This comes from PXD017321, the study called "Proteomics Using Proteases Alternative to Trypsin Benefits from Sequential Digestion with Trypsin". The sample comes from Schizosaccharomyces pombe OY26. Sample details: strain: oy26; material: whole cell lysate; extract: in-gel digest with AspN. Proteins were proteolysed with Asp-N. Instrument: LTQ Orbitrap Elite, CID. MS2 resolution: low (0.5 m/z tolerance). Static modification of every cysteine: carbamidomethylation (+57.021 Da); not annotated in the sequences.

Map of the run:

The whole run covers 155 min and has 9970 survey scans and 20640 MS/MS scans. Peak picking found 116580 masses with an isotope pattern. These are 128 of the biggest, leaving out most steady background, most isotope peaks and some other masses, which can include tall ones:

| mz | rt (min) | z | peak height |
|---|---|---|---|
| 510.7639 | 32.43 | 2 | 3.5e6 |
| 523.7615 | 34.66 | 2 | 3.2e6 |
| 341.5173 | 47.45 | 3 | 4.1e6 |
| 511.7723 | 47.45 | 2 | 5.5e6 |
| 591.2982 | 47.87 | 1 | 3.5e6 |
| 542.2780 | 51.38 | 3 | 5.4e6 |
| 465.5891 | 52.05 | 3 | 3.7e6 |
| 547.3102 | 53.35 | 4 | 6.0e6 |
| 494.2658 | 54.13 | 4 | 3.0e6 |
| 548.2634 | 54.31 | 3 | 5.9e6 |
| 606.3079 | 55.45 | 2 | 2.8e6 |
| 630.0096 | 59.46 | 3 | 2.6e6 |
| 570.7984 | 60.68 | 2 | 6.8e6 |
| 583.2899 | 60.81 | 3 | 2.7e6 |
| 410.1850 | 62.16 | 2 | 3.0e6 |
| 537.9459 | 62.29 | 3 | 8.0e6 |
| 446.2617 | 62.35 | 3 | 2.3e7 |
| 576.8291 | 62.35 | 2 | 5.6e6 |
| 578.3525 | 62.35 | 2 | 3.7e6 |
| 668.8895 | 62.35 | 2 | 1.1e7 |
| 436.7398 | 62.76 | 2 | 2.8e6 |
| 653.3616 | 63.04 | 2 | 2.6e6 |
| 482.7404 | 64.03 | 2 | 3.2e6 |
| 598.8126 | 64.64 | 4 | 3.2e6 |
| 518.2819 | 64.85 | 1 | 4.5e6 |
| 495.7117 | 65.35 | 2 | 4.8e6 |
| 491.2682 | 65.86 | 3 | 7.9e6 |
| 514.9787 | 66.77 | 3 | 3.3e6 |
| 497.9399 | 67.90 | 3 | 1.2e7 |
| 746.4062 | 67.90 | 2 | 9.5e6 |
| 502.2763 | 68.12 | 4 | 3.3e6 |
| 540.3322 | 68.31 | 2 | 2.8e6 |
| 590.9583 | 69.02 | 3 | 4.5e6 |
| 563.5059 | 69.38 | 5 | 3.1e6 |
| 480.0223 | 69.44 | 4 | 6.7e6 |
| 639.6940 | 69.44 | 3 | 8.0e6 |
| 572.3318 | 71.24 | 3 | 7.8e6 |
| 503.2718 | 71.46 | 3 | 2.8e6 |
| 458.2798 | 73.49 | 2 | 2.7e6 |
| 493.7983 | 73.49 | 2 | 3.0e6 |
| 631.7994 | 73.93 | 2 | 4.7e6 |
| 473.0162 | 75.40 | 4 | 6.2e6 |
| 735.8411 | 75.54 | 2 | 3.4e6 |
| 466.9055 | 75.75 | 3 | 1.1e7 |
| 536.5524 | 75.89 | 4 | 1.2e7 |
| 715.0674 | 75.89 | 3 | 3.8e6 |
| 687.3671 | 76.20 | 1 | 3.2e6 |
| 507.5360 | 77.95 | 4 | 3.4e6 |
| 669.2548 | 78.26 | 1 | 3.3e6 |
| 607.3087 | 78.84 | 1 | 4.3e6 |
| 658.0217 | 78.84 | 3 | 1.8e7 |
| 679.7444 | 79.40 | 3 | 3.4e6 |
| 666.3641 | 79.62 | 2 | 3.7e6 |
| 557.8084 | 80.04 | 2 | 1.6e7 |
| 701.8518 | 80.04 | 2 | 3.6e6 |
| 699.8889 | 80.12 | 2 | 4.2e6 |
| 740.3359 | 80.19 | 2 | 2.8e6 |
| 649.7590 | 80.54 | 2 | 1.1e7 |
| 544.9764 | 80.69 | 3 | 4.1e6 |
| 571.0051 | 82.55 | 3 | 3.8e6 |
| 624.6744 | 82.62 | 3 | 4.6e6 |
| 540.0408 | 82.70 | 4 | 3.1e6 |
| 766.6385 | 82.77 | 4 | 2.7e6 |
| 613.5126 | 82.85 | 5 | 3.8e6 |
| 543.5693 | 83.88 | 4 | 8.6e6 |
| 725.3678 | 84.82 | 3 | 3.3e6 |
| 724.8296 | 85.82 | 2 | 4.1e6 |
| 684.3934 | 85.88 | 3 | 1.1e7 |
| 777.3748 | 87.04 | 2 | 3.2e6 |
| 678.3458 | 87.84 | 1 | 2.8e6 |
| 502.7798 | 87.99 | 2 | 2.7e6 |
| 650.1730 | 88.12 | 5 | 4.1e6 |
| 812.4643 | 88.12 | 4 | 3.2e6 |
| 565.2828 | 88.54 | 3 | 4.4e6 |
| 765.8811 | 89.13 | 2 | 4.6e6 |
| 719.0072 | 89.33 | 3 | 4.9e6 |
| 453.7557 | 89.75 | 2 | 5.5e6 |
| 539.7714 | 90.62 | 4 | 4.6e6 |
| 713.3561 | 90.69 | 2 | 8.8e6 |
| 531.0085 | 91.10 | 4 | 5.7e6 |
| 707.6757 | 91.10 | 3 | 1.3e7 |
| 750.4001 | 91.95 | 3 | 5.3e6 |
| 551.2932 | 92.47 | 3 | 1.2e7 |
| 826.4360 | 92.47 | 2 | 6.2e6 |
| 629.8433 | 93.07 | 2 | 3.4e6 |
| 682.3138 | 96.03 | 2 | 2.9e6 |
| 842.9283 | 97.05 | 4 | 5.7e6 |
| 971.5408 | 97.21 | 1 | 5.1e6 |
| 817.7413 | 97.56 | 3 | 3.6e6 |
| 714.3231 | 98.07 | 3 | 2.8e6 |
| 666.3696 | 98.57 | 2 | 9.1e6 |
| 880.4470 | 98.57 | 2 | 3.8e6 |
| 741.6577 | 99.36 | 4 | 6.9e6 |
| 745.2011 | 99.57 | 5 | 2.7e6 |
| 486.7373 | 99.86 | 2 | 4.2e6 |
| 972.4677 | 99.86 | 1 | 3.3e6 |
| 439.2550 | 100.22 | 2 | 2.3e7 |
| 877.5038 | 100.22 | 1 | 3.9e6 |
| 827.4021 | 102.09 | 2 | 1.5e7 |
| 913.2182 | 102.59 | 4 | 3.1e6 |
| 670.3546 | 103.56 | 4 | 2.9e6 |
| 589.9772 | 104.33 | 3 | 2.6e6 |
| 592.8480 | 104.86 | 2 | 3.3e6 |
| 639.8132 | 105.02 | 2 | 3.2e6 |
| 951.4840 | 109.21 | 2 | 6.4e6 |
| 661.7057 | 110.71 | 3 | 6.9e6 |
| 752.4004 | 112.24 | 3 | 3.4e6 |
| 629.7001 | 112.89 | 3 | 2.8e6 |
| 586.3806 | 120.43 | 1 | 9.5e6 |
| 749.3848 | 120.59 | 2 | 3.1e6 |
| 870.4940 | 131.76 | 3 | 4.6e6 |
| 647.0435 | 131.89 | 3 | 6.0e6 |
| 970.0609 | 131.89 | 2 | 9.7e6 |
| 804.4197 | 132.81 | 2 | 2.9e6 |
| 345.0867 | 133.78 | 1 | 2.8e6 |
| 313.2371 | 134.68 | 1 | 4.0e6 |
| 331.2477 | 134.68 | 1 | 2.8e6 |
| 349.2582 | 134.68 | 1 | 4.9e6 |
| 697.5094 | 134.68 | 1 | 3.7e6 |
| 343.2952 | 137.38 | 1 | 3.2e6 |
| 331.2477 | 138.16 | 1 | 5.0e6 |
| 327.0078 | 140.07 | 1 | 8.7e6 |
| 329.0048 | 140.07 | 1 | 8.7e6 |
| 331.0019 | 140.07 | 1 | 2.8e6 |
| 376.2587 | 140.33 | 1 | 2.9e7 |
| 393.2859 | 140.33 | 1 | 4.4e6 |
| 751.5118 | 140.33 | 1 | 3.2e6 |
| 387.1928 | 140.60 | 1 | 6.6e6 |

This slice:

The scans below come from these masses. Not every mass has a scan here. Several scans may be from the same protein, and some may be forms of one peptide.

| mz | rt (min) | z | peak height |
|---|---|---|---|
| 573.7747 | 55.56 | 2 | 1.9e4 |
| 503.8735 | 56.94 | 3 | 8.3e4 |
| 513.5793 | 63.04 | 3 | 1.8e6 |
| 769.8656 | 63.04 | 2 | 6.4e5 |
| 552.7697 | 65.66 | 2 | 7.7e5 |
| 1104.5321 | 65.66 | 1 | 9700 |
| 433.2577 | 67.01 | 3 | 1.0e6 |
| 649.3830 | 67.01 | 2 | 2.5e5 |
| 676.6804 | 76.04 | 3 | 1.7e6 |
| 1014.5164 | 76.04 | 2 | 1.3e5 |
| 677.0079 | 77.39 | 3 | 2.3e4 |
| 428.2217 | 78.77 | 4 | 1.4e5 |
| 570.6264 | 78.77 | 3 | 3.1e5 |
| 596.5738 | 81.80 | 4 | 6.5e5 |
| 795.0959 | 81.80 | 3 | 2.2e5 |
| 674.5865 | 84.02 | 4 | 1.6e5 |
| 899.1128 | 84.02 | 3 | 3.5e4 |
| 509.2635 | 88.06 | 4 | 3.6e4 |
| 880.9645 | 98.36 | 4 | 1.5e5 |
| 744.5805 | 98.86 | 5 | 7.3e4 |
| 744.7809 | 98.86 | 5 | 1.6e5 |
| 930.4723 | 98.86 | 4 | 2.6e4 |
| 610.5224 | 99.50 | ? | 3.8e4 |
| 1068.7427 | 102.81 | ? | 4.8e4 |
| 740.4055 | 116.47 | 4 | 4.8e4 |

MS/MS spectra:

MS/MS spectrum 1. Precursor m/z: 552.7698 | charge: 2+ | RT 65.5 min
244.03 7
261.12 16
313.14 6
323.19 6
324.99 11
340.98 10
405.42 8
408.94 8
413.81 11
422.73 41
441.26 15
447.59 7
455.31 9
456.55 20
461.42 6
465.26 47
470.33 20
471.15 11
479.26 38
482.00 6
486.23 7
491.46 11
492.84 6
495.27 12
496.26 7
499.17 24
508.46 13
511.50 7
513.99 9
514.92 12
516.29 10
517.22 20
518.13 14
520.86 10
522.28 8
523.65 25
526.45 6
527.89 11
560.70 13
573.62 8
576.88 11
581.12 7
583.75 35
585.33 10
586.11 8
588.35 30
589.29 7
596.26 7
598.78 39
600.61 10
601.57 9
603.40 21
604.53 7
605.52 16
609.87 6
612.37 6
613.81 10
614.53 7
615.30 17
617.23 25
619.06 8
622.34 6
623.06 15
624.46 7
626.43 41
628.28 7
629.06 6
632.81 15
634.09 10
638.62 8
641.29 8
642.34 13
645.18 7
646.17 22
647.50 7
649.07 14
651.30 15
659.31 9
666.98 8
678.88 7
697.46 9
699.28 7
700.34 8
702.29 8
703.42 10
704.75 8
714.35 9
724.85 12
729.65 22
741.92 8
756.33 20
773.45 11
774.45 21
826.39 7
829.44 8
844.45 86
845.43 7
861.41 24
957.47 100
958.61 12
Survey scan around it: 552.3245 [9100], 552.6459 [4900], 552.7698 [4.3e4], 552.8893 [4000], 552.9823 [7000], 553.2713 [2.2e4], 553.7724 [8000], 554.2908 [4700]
Proposed peptide: DGASWKQAIE 0.99
Protein: Probable ketol-acid reductoisomerase, mitochondrial (ilv5, P78827)
Ions assigned:
  957.47 b9
  844.45 b8
  422.73 b8++
  479.26 b9++
  588.35 y5
  499.17 b5-H2O
  861.41 y7
  774.45 y6
  517.22 b5
  261.12 y2
  958.61 b9 M+1
  495.27 y9++
  773.45 b7
  628.28 b6-NH3
  826.39 b8-H2O
  244.03 b3
  645.18 b6
  589.29 y5 M+1
  845.43 b8 M+1
  313.14 b4-H2O

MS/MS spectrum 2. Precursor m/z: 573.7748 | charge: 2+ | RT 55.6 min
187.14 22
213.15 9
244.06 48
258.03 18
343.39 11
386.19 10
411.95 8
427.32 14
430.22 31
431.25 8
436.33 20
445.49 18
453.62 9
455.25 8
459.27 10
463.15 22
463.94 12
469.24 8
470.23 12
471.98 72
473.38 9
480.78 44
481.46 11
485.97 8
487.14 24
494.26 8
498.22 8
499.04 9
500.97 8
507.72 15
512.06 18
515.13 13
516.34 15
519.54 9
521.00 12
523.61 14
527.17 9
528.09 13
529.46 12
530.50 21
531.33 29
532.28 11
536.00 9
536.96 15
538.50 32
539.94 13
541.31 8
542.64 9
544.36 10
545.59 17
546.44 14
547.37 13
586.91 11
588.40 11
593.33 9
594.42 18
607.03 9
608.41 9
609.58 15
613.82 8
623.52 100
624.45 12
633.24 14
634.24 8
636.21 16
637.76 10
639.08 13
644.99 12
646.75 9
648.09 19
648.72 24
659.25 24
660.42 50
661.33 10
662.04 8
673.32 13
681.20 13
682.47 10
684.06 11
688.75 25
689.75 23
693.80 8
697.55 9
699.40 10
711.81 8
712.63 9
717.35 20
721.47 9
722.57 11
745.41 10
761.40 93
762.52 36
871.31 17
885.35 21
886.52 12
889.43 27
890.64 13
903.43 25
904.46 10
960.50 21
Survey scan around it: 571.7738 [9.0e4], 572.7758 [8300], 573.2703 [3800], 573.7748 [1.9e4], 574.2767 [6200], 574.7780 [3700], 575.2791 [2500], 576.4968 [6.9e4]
Proposed peptide: DAAQTETWPK 0.99
Protein: Probable ketol-acid reductoisomerase, mitochondrial (ilv5, P78827)
Ions assigned:
  761.40 y6
  660.42 y5
  244.06 y2
  480.78 y8++
  762.52 y6 M+1
  430.22 y3
  531.33 y4
  889.43 y7
  903.43 b8
  487.14 b5
  187.14 b2
  960.50 y8
  885.35 b8-H2O
  717.35 b7
  258.03 b3
  886.52 b8-H2O M+1
  470.23 b5-NH3
  532.28 y4 M+1
  386.19 b4
  661.33 y5 M+1
  904.46 b8 M+1
  431.25 y3 M+1
  469.24 b5-H2O

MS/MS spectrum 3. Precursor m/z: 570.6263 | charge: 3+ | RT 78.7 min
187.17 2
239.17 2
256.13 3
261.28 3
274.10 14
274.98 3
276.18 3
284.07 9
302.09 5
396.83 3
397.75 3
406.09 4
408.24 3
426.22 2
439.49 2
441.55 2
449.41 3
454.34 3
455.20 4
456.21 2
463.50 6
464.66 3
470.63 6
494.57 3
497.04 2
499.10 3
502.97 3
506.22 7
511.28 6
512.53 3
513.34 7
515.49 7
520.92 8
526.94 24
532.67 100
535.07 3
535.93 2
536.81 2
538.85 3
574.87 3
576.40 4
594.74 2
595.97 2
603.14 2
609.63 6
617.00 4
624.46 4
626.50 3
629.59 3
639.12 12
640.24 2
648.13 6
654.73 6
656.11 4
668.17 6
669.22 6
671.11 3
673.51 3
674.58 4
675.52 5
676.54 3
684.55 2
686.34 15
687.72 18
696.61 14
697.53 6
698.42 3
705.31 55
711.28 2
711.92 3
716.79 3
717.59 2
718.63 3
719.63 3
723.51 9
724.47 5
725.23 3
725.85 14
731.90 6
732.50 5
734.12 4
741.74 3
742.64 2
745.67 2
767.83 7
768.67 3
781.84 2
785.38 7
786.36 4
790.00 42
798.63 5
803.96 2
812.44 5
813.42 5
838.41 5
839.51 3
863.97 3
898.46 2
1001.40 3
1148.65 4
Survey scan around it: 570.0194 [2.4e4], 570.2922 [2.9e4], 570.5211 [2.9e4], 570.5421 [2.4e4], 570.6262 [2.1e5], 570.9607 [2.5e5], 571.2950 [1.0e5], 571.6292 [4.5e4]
Proposed peptide: DWPREKLVDYFKN 0.99
Protein: Probable ketol-acid reductoisomerase, mitochondrial (ilv5, P78827)
Ions assigned:
  532.67 y12+++
  705.31 y11++
  686.34 y5
  725.85 b11++
  274.10 a2
  284.07 b2-H2O
  785.38 y6
  302.09 b2
  812.44 b6
  786.36 y6 M+1
  261.28 y2
  408.24 y3
  898.46 y7

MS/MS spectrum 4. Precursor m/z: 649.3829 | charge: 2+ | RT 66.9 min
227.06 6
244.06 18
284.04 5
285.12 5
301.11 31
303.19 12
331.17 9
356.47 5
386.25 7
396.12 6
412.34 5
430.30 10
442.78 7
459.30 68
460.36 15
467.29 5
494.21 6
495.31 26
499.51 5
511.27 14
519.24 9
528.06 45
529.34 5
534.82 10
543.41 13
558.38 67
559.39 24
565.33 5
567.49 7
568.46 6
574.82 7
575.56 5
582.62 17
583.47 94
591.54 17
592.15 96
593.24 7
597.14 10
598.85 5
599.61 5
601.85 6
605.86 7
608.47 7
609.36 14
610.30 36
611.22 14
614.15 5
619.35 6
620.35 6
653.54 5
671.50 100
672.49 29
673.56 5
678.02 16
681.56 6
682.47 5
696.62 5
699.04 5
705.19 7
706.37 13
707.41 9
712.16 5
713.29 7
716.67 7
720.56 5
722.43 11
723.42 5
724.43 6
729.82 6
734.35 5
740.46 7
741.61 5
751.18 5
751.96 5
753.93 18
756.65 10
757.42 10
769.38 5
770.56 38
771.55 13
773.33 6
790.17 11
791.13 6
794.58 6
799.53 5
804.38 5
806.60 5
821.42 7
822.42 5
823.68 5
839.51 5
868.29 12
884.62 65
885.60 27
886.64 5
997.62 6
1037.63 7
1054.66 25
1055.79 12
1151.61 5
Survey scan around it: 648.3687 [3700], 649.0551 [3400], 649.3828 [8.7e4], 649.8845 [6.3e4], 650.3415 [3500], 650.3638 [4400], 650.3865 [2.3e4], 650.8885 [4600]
Proposed peptide: DQGLNVIVGVRK 0.99
Protein: Probable ketol-acid reductoisomerase, mitochondrial (ilv5, P78827)
Ions assigned:
  671.50 y6
  592.15 y11++
  459.30 y4
  558.38 y5
  884.62 y8
  528.06 y10++
  770.56 y7
  610.30 b6-NH3
  301.11 b3
  672.49 y6 M+1
  885.60 y8 M+1
  1054.66 y10
  559.39 y5 M+1
  244.06 b2
  460.36 y4 M+1
  609.36 b6-H2O
  511.27 b5-NH3
  611.22 b6-NH3 M+1
  771.55 y7 M+1
  303.19 y2
  1055.79 y10 M+1
  722.43 b7-H2O
  442.78 y8++
  1037.63 y10-NH3
  740.46 b7
  821.42 b8-H2O
  997.62 y9
  227.06 b2-NH3
  396.12 b4-H2O
  1151.61 b11
  284.04 b3-NH3
  839.51 b8

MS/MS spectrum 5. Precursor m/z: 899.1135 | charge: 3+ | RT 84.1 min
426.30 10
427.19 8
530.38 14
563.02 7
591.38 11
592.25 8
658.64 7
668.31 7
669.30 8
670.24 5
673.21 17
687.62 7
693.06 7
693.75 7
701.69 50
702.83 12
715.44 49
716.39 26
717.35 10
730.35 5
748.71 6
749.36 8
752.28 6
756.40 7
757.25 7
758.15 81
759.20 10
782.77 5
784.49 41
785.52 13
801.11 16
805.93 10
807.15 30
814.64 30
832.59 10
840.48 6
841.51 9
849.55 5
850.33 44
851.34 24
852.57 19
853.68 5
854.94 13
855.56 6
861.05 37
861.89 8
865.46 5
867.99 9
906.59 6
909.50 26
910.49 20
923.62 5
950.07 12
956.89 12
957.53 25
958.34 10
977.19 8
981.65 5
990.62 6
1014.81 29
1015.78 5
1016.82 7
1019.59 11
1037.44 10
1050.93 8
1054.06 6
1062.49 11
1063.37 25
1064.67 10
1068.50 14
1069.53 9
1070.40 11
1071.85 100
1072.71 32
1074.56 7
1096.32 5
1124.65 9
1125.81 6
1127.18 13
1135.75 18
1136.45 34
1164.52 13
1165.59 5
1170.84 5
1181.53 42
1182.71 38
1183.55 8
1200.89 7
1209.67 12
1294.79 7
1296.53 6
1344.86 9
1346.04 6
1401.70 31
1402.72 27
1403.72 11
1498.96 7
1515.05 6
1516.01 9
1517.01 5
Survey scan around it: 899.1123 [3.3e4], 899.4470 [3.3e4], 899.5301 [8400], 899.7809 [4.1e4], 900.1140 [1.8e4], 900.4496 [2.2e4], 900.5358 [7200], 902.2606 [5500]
Proposed peptide: DYFKNDTLAIIGYGSQGHGQGLNAR 0.99
Protein: Probable ketol-acid reductoisomerase, mitochondrial (ilv5, P78827)
Ions assigned:
  1071.85 y21++
  758.15 y15++ or b13++
  701.69 y14++
  715.44 y7
  850.33 y17++
  1181.53 y12 or b10
  861.05 y24+++
  1401.70 y14
  814.64 y16++
  1014.81 y20++
  1402.72 y14 M+1
  716.39 y7 M+1
  909.50 y9
  1135.75 y22++
  673.21 y13++
  1068.50 b9
  530.38 y5
  1164.52 b10-NH3 or y12-NH3
  956.89 y19++
  1019.59 b19++ or y10-H2O
  591.38 y12++ or b10++
  426.30 b3
  1037.44 y10
  1069.53 b9 M+1
  1124.65 y11
  1344.86 y13
  1294.79 b11
  668.31 b5
  1346.04 y13 M+1
  1125.81 y11 M+1
  906.59 y18++

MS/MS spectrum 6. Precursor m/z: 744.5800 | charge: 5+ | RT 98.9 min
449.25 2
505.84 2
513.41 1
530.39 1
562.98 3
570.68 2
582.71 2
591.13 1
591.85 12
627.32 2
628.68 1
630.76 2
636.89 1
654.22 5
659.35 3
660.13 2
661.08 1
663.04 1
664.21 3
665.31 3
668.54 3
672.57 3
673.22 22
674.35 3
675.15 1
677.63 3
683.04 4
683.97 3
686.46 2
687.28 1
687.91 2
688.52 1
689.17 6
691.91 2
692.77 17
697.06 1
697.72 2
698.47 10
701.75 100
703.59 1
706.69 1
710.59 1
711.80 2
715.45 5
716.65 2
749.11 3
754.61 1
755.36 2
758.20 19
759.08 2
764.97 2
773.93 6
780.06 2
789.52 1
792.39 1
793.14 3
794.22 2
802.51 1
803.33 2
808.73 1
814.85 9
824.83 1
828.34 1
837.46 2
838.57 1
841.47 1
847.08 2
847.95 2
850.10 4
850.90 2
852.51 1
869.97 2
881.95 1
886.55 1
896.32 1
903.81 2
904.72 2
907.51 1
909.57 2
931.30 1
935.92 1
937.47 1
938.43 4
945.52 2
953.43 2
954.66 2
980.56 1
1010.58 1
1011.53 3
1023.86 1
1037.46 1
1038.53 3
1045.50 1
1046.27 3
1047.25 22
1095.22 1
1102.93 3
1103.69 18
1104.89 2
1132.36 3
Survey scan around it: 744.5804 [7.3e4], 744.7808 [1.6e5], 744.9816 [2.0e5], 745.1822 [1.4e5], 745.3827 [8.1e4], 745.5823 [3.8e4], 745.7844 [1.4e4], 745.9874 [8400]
Compared with scan 5, this peptide measures about 1023.54 Da heavier. The peaks in common include that scan's y7, y9, y13++, y14++, y16++ and y17++.
Proposed peptide: DWPREKLVDYFKNDTLAIIGYGSQGHGQGLNAR 0.99
Protein: Probable ketol-acid reductoisomerase, mitochondrial (ilv5, P78827)
Ions assigned:
  701.75 y14++
  673.22 y13++
  758.20 y15++
  698.47 y7-NH3 or b17+++
  814.85 y16++
  715.45 y7
  850.10 y17++
  909.57 y9

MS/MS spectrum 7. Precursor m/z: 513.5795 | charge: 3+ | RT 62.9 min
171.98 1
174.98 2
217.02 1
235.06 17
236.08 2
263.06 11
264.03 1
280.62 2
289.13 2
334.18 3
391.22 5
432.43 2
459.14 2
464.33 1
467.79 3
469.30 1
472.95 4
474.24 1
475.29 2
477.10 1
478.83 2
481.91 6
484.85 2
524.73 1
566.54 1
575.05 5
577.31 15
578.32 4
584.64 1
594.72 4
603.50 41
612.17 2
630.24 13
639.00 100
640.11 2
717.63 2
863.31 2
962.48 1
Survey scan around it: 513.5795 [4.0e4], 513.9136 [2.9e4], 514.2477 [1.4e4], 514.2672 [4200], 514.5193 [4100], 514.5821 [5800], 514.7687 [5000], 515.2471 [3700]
Proposed peptide: DFAGTKENVWERS 0.99
Protein: Probable ketol-acid reductoisomerase, mitochondrial (ilv5, P78827)
Ions assigned:
  639.00 y11++
  603.50 y10++
  235.06 a2
  577.31 y4
  263.06 b2
  481.91 b9++
  578.32 y4 M+1
  334.18 b3
  289.13 y4++
  962.48 b9

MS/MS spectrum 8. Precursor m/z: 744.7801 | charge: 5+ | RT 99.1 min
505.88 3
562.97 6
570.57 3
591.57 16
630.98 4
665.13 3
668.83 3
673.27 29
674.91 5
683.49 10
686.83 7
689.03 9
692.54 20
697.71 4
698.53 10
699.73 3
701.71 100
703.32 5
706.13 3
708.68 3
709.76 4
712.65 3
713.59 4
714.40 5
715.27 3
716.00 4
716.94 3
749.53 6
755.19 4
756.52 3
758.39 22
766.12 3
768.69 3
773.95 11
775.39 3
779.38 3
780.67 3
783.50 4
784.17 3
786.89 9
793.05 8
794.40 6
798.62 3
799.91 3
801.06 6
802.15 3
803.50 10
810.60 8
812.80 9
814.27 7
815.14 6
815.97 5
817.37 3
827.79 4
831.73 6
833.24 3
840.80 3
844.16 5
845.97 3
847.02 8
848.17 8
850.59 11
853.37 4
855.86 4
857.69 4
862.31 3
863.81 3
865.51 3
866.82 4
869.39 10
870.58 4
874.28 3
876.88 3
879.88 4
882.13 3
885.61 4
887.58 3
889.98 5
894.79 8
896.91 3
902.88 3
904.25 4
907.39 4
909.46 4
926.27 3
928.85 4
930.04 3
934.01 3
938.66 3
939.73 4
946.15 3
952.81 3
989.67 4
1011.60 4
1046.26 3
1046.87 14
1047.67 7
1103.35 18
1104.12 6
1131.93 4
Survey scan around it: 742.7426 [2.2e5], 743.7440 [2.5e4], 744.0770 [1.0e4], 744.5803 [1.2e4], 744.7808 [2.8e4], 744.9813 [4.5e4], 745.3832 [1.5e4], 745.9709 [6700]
Proposed peptide: DWPREKLVDYFKNDTLAIIGYGSQGHGQGLNAR via the M+1 peak 0.45 / DWPREKLVDYFKNDTLAIIGYGSQ[Deamidated]GHGQGLNAR 0.10 / DWPREKLVDYFKN[Deamidated]DTLAIIGYGSQGHGQGLNAR 0.10 / DWPREKLVDYFKNDTLAIIGYGSQGHGQGLN[Deamidated]AR 0.10
Protein: Probable ketol-acid reductoisomerase, mitochondrial (ilv5, P78827), if the peptide is right
Ions assigned, assuming the first:
  701.71 y14++
  1103.35 b18++
  591.57 y12++
  1046.87 b17++
  909.46 y9

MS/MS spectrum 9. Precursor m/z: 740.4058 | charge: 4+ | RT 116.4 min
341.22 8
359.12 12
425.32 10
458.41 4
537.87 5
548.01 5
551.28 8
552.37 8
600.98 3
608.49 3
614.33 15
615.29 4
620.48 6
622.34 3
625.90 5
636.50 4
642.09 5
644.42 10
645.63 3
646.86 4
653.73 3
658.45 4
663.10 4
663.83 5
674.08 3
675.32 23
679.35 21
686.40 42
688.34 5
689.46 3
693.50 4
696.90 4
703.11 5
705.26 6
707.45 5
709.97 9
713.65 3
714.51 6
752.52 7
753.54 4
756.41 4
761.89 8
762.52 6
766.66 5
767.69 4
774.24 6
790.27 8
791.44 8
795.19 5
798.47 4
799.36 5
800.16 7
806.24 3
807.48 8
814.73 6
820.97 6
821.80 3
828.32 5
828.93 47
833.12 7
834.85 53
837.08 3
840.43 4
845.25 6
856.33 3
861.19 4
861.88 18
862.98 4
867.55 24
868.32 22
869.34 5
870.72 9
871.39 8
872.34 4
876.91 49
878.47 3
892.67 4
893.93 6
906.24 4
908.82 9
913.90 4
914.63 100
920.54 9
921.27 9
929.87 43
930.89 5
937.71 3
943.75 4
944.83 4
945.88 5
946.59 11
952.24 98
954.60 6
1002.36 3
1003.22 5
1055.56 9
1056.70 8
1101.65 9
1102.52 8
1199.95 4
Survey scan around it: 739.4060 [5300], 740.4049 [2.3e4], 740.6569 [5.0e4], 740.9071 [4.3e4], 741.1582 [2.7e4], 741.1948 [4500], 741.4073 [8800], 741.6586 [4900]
Proposed peptide: DGWVPGKTLFPVEEAIKKGSIIM[Oxidation]NLLS 0.80
Protein: Probable ketol-acid reductoisomerase, mitochondrial (ilv5, P78827), if the peptide is right
Ions assigned:
  914.63 b25+++
  952.24 b26+++
  834.85 y23+++
  876.91 b24+++
  929.87 y17++ or y25+++
  867.55 y24+++
  359.12 b3
  920.54 y17-H2O++
  1101.65 b10
  870.72 b16++
  954.60 b9

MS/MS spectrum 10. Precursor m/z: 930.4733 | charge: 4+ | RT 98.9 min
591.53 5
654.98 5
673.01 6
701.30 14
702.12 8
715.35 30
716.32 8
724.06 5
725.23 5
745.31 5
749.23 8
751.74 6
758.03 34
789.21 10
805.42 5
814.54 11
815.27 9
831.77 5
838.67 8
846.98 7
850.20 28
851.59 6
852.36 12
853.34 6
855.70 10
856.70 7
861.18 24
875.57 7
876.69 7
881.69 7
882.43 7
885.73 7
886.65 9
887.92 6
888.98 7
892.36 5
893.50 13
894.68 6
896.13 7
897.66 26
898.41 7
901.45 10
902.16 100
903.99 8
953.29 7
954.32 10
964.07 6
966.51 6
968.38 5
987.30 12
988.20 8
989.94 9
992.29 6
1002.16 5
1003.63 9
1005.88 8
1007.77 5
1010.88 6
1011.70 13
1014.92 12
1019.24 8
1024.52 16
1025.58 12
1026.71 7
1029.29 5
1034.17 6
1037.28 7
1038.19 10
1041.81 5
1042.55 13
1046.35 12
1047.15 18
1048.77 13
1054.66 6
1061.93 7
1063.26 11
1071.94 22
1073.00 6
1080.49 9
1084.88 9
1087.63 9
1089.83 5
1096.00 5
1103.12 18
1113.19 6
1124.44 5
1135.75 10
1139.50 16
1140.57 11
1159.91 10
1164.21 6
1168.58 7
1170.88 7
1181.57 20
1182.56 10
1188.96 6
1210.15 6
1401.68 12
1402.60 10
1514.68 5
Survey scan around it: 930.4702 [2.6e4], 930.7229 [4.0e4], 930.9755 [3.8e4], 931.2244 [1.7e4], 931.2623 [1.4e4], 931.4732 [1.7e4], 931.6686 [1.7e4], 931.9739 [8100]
The same neutral mass as scan 6, in a different charge state and at about the same time. The peaks in common include that scan's y7, y14++, y16++ and y17++.
Proposed peptide: DWPREKLVDYFKNDTLAIIGYGSQGHGQGLNAR 0.99
Protein: Probable ketol-acid reductoisomerase, mitochondrial (ilv5, P78827)
Ions assigned:
  715.35 y7
  850.20 y17++
  1181.57 y12
  1103.12 b18++
  1024.52 b8
  1139.50 b9
  701.30 y14++
  1025.58 b8 M+1
  1046.35 b17++
  852.36 y8
  1401.68 y14
  814.54 y16++
  1140.57 b9 M+1
  1159.91 b19++
  1135.75 y22++
  1182.56 y12 M+1
  1402.60 y14 M+1
  716.32 y7 M+1
  853.34 y8 M+1
  1514.68 y15
  1124.44 y11

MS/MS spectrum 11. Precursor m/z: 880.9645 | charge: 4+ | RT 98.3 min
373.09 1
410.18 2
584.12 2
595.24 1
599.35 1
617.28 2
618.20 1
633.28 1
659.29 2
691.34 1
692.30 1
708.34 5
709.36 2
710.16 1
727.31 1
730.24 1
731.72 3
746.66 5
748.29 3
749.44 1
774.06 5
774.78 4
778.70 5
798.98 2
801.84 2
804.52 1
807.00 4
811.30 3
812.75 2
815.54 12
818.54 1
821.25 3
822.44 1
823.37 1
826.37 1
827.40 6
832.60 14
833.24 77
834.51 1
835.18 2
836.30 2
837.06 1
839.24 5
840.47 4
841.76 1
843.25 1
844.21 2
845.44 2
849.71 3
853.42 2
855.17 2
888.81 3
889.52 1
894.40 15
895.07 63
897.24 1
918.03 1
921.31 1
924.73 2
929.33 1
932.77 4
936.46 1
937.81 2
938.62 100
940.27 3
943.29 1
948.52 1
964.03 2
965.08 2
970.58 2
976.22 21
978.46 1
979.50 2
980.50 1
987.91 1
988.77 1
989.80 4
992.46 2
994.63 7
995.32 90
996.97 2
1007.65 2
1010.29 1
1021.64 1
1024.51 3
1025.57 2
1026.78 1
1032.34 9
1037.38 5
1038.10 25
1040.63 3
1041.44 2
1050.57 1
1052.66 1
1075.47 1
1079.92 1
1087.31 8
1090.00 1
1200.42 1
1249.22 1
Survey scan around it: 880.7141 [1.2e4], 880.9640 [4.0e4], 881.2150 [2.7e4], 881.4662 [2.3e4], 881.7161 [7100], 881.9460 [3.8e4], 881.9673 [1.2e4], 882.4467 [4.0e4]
Proposed peptide: no confident match

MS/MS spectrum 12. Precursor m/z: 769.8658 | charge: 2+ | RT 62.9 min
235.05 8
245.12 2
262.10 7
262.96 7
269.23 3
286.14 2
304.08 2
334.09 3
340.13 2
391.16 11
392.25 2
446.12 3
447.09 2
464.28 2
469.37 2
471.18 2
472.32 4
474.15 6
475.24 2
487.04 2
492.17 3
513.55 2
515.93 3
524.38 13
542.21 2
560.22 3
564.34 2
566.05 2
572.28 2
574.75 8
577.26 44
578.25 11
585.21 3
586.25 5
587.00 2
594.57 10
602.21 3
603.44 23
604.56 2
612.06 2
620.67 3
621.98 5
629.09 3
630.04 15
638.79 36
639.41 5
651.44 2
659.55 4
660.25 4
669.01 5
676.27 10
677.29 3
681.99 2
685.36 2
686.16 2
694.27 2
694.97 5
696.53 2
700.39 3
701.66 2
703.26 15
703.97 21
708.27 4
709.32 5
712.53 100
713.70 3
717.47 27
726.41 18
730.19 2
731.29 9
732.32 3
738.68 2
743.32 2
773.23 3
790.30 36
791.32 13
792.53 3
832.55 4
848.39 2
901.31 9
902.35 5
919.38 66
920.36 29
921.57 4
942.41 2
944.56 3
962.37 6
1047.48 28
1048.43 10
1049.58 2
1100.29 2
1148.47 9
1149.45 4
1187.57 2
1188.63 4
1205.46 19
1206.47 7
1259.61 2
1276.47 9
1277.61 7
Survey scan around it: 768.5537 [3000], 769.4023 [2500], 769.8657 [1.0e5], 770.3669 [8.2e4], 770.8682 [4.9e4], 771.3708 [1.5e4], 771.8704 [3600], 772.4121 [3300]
The same neutral mass as scan 7, in a different charge state and at about the same time. The peaks in common include scan 7's b2, b3, b9, y4, y10++ and y11++.
Proposed peptide: DFAGTKENVWERS 0.99
Protein: Probable ketol-acid reductoisomerase, mitochondrial (ilv5, P78827)
Ions assigned:
  712.53 y12++
  919.38 y7
  577.26 y4
  638.79 y11++
  790.30 y6
  920.36 y7 M+1
  1047.48 y8
  717.47 b12++
  603.44 y10++
  1205.46 y10
  703.26 y12-H2O++
  524.38 y8++
  791.32 y6 M+1
  391.16 y3 or b4
  578.25 y4 M+1
  1048.43 y8 M+1
  676.27 y5
  731.29 b7-H2O
  1276.47 y11
  901.31 y7-H2O
  1148.47 y9 or b10
  574.75 y9++ or b10++
  235.05 a2
  1206.47 y10 M+1
  262.96 b2
  262.10 y2
  474.15 b5-H2O
  962.37 b9
  334.09 b3
  602.21 b6-H2O
  677.29 y5 M+1
  560.22 y4-NH3
  492.17 b5
  1187.57 y10-H2O
  475.24 b5-H2O M+1

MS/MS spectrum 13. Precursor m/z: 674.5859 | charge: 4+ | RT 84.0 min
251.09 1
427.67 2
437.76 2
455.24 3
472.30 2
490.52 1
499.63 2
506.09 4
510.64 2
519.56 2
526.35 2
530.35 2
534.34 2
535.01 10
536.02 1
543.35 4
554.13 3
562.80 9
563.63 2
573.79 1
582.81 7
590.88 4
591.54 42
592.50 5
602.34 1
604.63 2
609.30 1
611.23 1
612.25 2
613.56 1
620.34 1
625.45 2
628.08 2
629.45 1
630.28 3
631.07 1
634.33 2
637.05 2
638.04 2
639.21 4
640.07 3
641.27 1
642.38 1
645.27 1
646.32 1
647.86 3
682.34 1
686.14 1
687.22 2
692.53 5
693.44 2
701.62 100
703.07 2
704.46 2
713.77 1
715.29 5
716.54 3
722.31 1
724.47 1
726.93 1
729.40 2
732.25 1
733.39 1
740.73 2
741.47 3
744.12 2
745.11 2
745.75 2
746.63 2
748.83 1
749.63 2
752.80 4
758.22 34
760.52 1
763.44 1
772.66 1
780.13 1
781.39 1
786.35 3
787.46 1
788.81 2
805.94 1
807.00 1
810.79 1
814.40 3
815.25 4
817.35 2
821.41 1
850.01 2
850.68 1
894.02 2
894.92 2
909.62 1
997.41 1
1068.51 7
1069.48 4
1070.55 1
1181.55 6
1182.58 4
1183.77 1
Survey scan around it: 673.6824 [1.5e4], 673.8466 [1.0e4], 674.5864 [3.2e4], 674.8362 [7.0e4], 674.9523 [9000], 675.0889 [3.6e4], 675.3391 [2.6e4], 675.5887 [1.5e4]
The same neutral mass as scan 5, in a different charge state and at about the same time. Shared peaks include scan 5's b9, y7, y14++ and y16++.
Proposed peptide: DYFKNDTLAIIGYGSQGHGQGLNAR 0.99
Protein: Probable ketol-acid reductoisomerase, mitochondrial (ilv5, P78827)
Ions assigned:
  701.62 y14++
  591.54 y12++ or b10++
  758.22 y15++ or b13++
  535.01 b9++
  562.80 y11++
  1068.51 b9
  715.29 y7
  1069.48 b9 M+1
  786.35 b14++
  647.86 b11++
  814.40 y16++
  894.02 b16++

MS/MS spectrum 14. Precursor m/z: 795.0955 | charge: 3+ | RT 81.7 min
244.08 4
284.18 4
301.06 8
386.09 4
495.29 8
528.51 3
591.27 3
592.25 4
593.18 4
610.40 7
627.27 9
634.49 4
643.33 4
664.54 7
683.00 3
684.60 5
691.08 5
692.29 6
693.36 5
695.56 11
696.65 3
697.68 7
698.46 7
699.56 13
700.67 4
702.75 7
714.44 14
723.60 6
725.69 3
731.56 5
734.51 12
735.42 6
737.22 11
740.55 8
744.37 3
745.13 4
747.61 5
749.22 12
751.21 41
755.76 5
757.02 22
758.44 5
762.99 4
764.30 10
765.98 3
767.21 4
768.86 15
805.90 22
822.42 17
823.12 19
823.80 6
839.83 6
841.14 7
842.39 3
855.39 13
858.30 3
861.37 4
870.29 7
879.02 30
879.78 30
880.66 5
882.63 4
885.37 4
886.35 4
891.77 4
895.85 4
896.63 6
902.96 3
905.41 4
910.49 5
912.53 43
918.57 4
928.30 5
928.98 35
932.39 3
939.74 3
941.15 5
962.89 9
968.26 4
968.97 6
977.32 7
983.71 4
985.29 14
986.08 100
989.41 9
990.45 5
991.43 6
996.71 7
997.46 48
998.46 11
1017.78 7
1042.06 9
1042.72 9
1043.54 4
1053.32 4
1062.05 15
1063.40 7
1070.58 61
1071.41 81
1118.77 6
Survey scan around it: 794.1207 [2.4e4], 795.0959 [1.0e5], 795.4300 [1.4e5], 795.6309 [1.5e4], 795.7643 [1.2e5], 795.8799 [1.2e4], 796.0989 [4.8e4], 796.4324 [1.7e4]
Compared with scan 4, this peptide measures about 1085.51 Da heavier. Shared peaks include that scan's b2 and b3. Moved by the same mass, divided by the ion's charge: that scan's y10++ to 1070.58 (y20++ here).
Proposed peptide: DQGLNVIVGVRKDGASWKQAIE 0.99
Protein: Probable ketol-acid reductoisomerase, mitochondrial (ilv5, P78827)
Ions assigned:
  1070.58 y20++
  928.98 y17++
  879.02 y16++
  805.90 b16++
  757.02 y21+++
  822.42 y15++ or b8-NH3
  714.44 y20+++
  1042.06 y19++
  962.89 b18++
  989.41 y9
  627.27 b6
  301.06 b3
  896.63 b9
  990.45 y9 M+1
  861.37 y7
  244.08 b2
  932.39 y8

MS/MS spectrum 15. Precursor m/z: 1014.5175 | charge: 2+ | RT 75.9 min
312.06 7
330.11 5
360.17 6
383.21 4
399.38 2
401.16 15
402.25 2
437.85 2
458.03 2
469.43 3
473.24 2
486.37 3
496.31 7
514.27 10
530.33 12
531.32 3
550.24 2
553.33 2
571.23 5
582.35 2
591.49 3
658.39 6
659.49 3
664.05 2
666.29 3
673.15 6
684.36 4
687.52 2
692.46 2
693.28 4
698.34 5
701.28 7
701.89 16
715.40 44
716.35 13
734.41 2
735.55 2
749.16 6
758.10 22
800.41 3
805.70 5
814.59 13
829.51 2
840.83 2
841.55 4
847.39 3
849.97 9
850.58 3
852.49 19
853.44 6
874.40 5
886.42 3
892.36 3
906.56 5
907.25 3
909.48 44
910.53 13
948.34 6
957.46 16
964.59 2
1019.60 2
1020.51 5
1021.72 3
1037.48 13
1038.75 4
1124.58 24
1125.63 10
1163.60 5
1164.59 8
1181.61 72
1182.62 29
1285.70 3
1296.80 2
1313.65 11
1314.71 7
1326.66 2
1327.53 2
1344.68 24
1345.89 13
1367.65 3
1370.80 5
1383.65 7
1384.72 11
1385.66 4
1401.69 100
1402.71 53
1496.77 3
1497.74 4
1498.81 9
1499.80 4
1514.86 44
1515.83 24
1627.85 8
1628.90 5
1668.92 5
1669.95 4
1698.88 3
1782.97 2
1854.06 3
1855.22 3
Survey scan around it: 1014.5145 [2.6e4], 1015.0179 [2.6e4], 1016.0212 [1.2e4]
Relative to scan 13, the neutral mass is about 667.29 Da lighter. Shared peaks include that scan's y7 and y16++. Moved by the same mass: that scan's b9 to 401.16 (b4 here).
Proposed peptide: DTLAIIGYGSQGHGQGLNAR 0.99
Protein: Probable ketol-acid reductoisomerase, mitochondrial (ilv5, P78827)
Ions assigned:
  1401.69 y14
  1181.61 y12
  1402.71 y14 M+1
  1514.86 y15
  715.40 y7
  909.48 y9
  1182.62 y12 M+1
  1344.68 y13
  1124.58 y11
  1515.83 y15 M+1
  758.10 y15++
  852.49 y8
  957.46 y19++
  401.16 b4
  716.35 y7 M+1
  814.59 y16++
  910.53 y9 M+1
  1037.48 y10
  530.33 y5
  1384.72 y14-NH3
  1313.65 b13
  514.27 b5
  1125.63 y11 M+1
  849.97 y17++
  1498.81 b15
  1627.85 y16
  1164.59 y12-NH3
  1383.65 y14-H2O
  1314.71 b13 M+1
  496.31 b5-H2O
  658.39 y6
  853.44 y8 M+1
  360.17 y3
  906.56 y18++
  1668.92 b17
  1163.60 y12-H2O
  330.11 b3
  1628.90 y16 M+1
  698.34 y7-NH3
  1370.80 b14
  1020.51 y10-NH3
  383.21 b4-H2O
  684.36 b7
  1499.80 b15 M+1
  1497.74 y15-NH3
  1669.95 b17 M+1
  1385.66 y14-NH3 M+1
  1855.22 b19 M+1
  847.39 b8
  1285.70 a13
  1496.77 y15-H2O
  886.42 b9-H2O
  1854.06 b19
  486.37 a5
  659.49 y6 M+1
  1698.88 y17
  531.32 y5 M+1
  1782.97 b18
  473.24 y4
  402.25 b4 M+1
  829.51 b8-H2O
  1326.66 y13-H2O

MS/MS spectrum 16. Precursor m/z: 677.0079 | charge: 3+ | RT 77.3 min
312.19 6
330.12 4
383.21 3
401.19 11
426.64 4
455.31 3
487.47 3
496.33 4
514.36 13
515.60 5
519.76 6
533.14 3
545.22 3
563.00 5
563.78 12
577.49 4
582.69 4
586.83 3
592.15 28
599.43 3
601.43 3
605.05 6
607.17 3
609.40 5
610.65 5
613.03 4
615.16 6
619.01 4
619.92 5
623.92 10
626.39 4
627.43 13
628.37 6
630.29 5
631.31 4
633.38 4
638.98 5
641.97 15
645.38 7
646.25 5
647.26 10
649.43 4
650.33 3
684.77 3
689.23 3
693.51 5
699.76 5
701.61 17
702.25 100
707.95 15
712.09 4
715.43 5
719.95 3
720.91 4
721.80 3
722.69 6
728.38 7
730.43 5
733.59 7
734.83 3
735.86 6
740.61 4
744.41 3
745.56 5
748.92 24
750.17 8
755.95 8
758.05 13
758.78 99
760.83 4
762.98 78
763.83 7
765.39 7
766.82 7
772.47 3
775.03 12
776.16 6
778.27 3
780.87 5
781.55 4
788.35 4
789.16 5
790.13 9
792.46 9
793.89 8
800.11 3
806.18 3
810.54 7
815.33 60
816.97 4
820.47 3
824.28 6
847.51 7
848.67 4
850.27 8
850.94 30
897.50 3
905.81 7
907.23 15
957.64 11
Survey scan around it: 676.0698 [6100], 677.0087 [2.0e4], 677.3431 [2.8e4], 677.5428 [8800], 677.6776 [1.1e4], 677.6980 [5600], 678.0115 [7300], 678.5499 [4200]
Relative to scan 15, this peptide measures about 0.98 Da heavier. Recurring here: that scan's b4, b5, b8, y7 and y19++.
Proposed peptide: DTLAIIGYGSQ[Deamidated]GHGQGLNAR 0.90
Protein: Probable ketol-acid reductoisomerase, mitochondrial (ilv5, P78827)
Ions assigned:
  702.25 y14++
  758.78 y15++
  815.33 y16++
  592.15 y12++
  907.23 y18++
  514.36 b5
  627.43 b6
  957.64 y19++
  401.19 b4
  847.51 b8
  628.37 b6 M+1
  715.43 y7
  848.67 b8 M+1

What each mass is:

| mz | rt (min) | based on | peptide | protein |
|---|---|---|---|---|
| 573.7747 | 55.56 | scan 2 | DAAQTETWPK | ilv5 |
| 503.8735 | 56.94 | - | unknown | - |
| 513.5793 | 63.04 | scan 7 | DFAGTKENVWERS | ilv5 |
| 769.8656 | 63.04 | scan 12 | DFAGTKENVWERS | ilv5 |
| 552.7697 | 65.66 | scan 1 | DGASWKQAIE | ilv5 |
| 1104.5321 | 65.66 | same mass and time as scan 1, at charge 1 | DGASWKQAIE | ilv5 |
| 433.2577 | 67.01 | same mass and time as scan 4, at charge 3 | DQGLNVIVGVRK | ilv5 |
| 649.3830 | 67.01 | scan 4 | DQGLNVIVGVRK | ilv5 |
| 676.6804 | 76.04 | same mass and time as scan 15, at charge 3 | DTLAIIGYGSQGHGQGLNAR | ilv5 |
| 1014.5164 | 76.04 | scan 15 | DTLAIIGYGSQGHGQGLNAR | ilv5 |
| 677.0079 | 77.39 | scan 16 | DTLAIIGYGSQ[Deamidated]GHGQGLNAR | ilv5 |
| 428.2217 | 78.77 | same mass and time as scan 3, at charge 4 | DWPREKLVDYFKN | ilv5 |
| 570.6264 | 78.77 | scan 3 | DWPREKLVDYFKN | ilv5 |
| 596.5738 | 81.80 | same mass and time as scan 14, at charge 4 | DQGLNVIVGVRKDGASWKQAIE | ilv5 |
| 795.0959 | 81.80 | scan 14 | DQGLNVIVGVRKDGASWKQAIE | ilv5 |
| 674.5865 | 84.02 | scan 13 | DYFKNDTLAIIGYGSQGHGQGLNAR | ilv5 |
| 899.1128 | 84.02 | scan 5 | DYFKNDTLAIIGYGSQGHGQGLNAR | ilv5 |
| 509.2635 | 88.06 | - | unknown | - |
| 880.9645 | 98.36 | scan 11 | unknown | - |
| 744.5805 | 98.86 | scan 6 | DWPREKLVDYFKNDTLAIIGYGSQGHGQGLNAR | ilv5 |
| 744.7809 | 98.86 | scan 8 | DWPREKLVDYFKNDTLAIIGYGSQGHGQGLNAR via the M+1 peak (only a guess) | ilv5, if the peptide is right |
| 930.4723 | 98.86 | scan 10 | DWPREKLVDYFKNDTLAIIGYGSQGHGQGLNAR | ilv5 |
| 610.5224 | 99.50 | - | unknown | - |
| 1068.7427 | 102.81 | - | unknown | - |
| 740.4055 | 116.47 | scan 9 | DGWVPGKTLFPVEEAIKKGSIIM[Oxidation]NLLS (uncertain) | ilv5, if the peptide is right |

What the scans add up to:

- Scans 1, 2, 3, 4, 5, 6, 7, 10, 12, 13, 14, 15 and 16: 9 peptides of Probable ketol-acid reductoisomerase, mitochondrial (ilv5, P78827). These scans cover residues 59-126 and 154-163 of its 404 residues. Scans 8 and 9 may belong here too.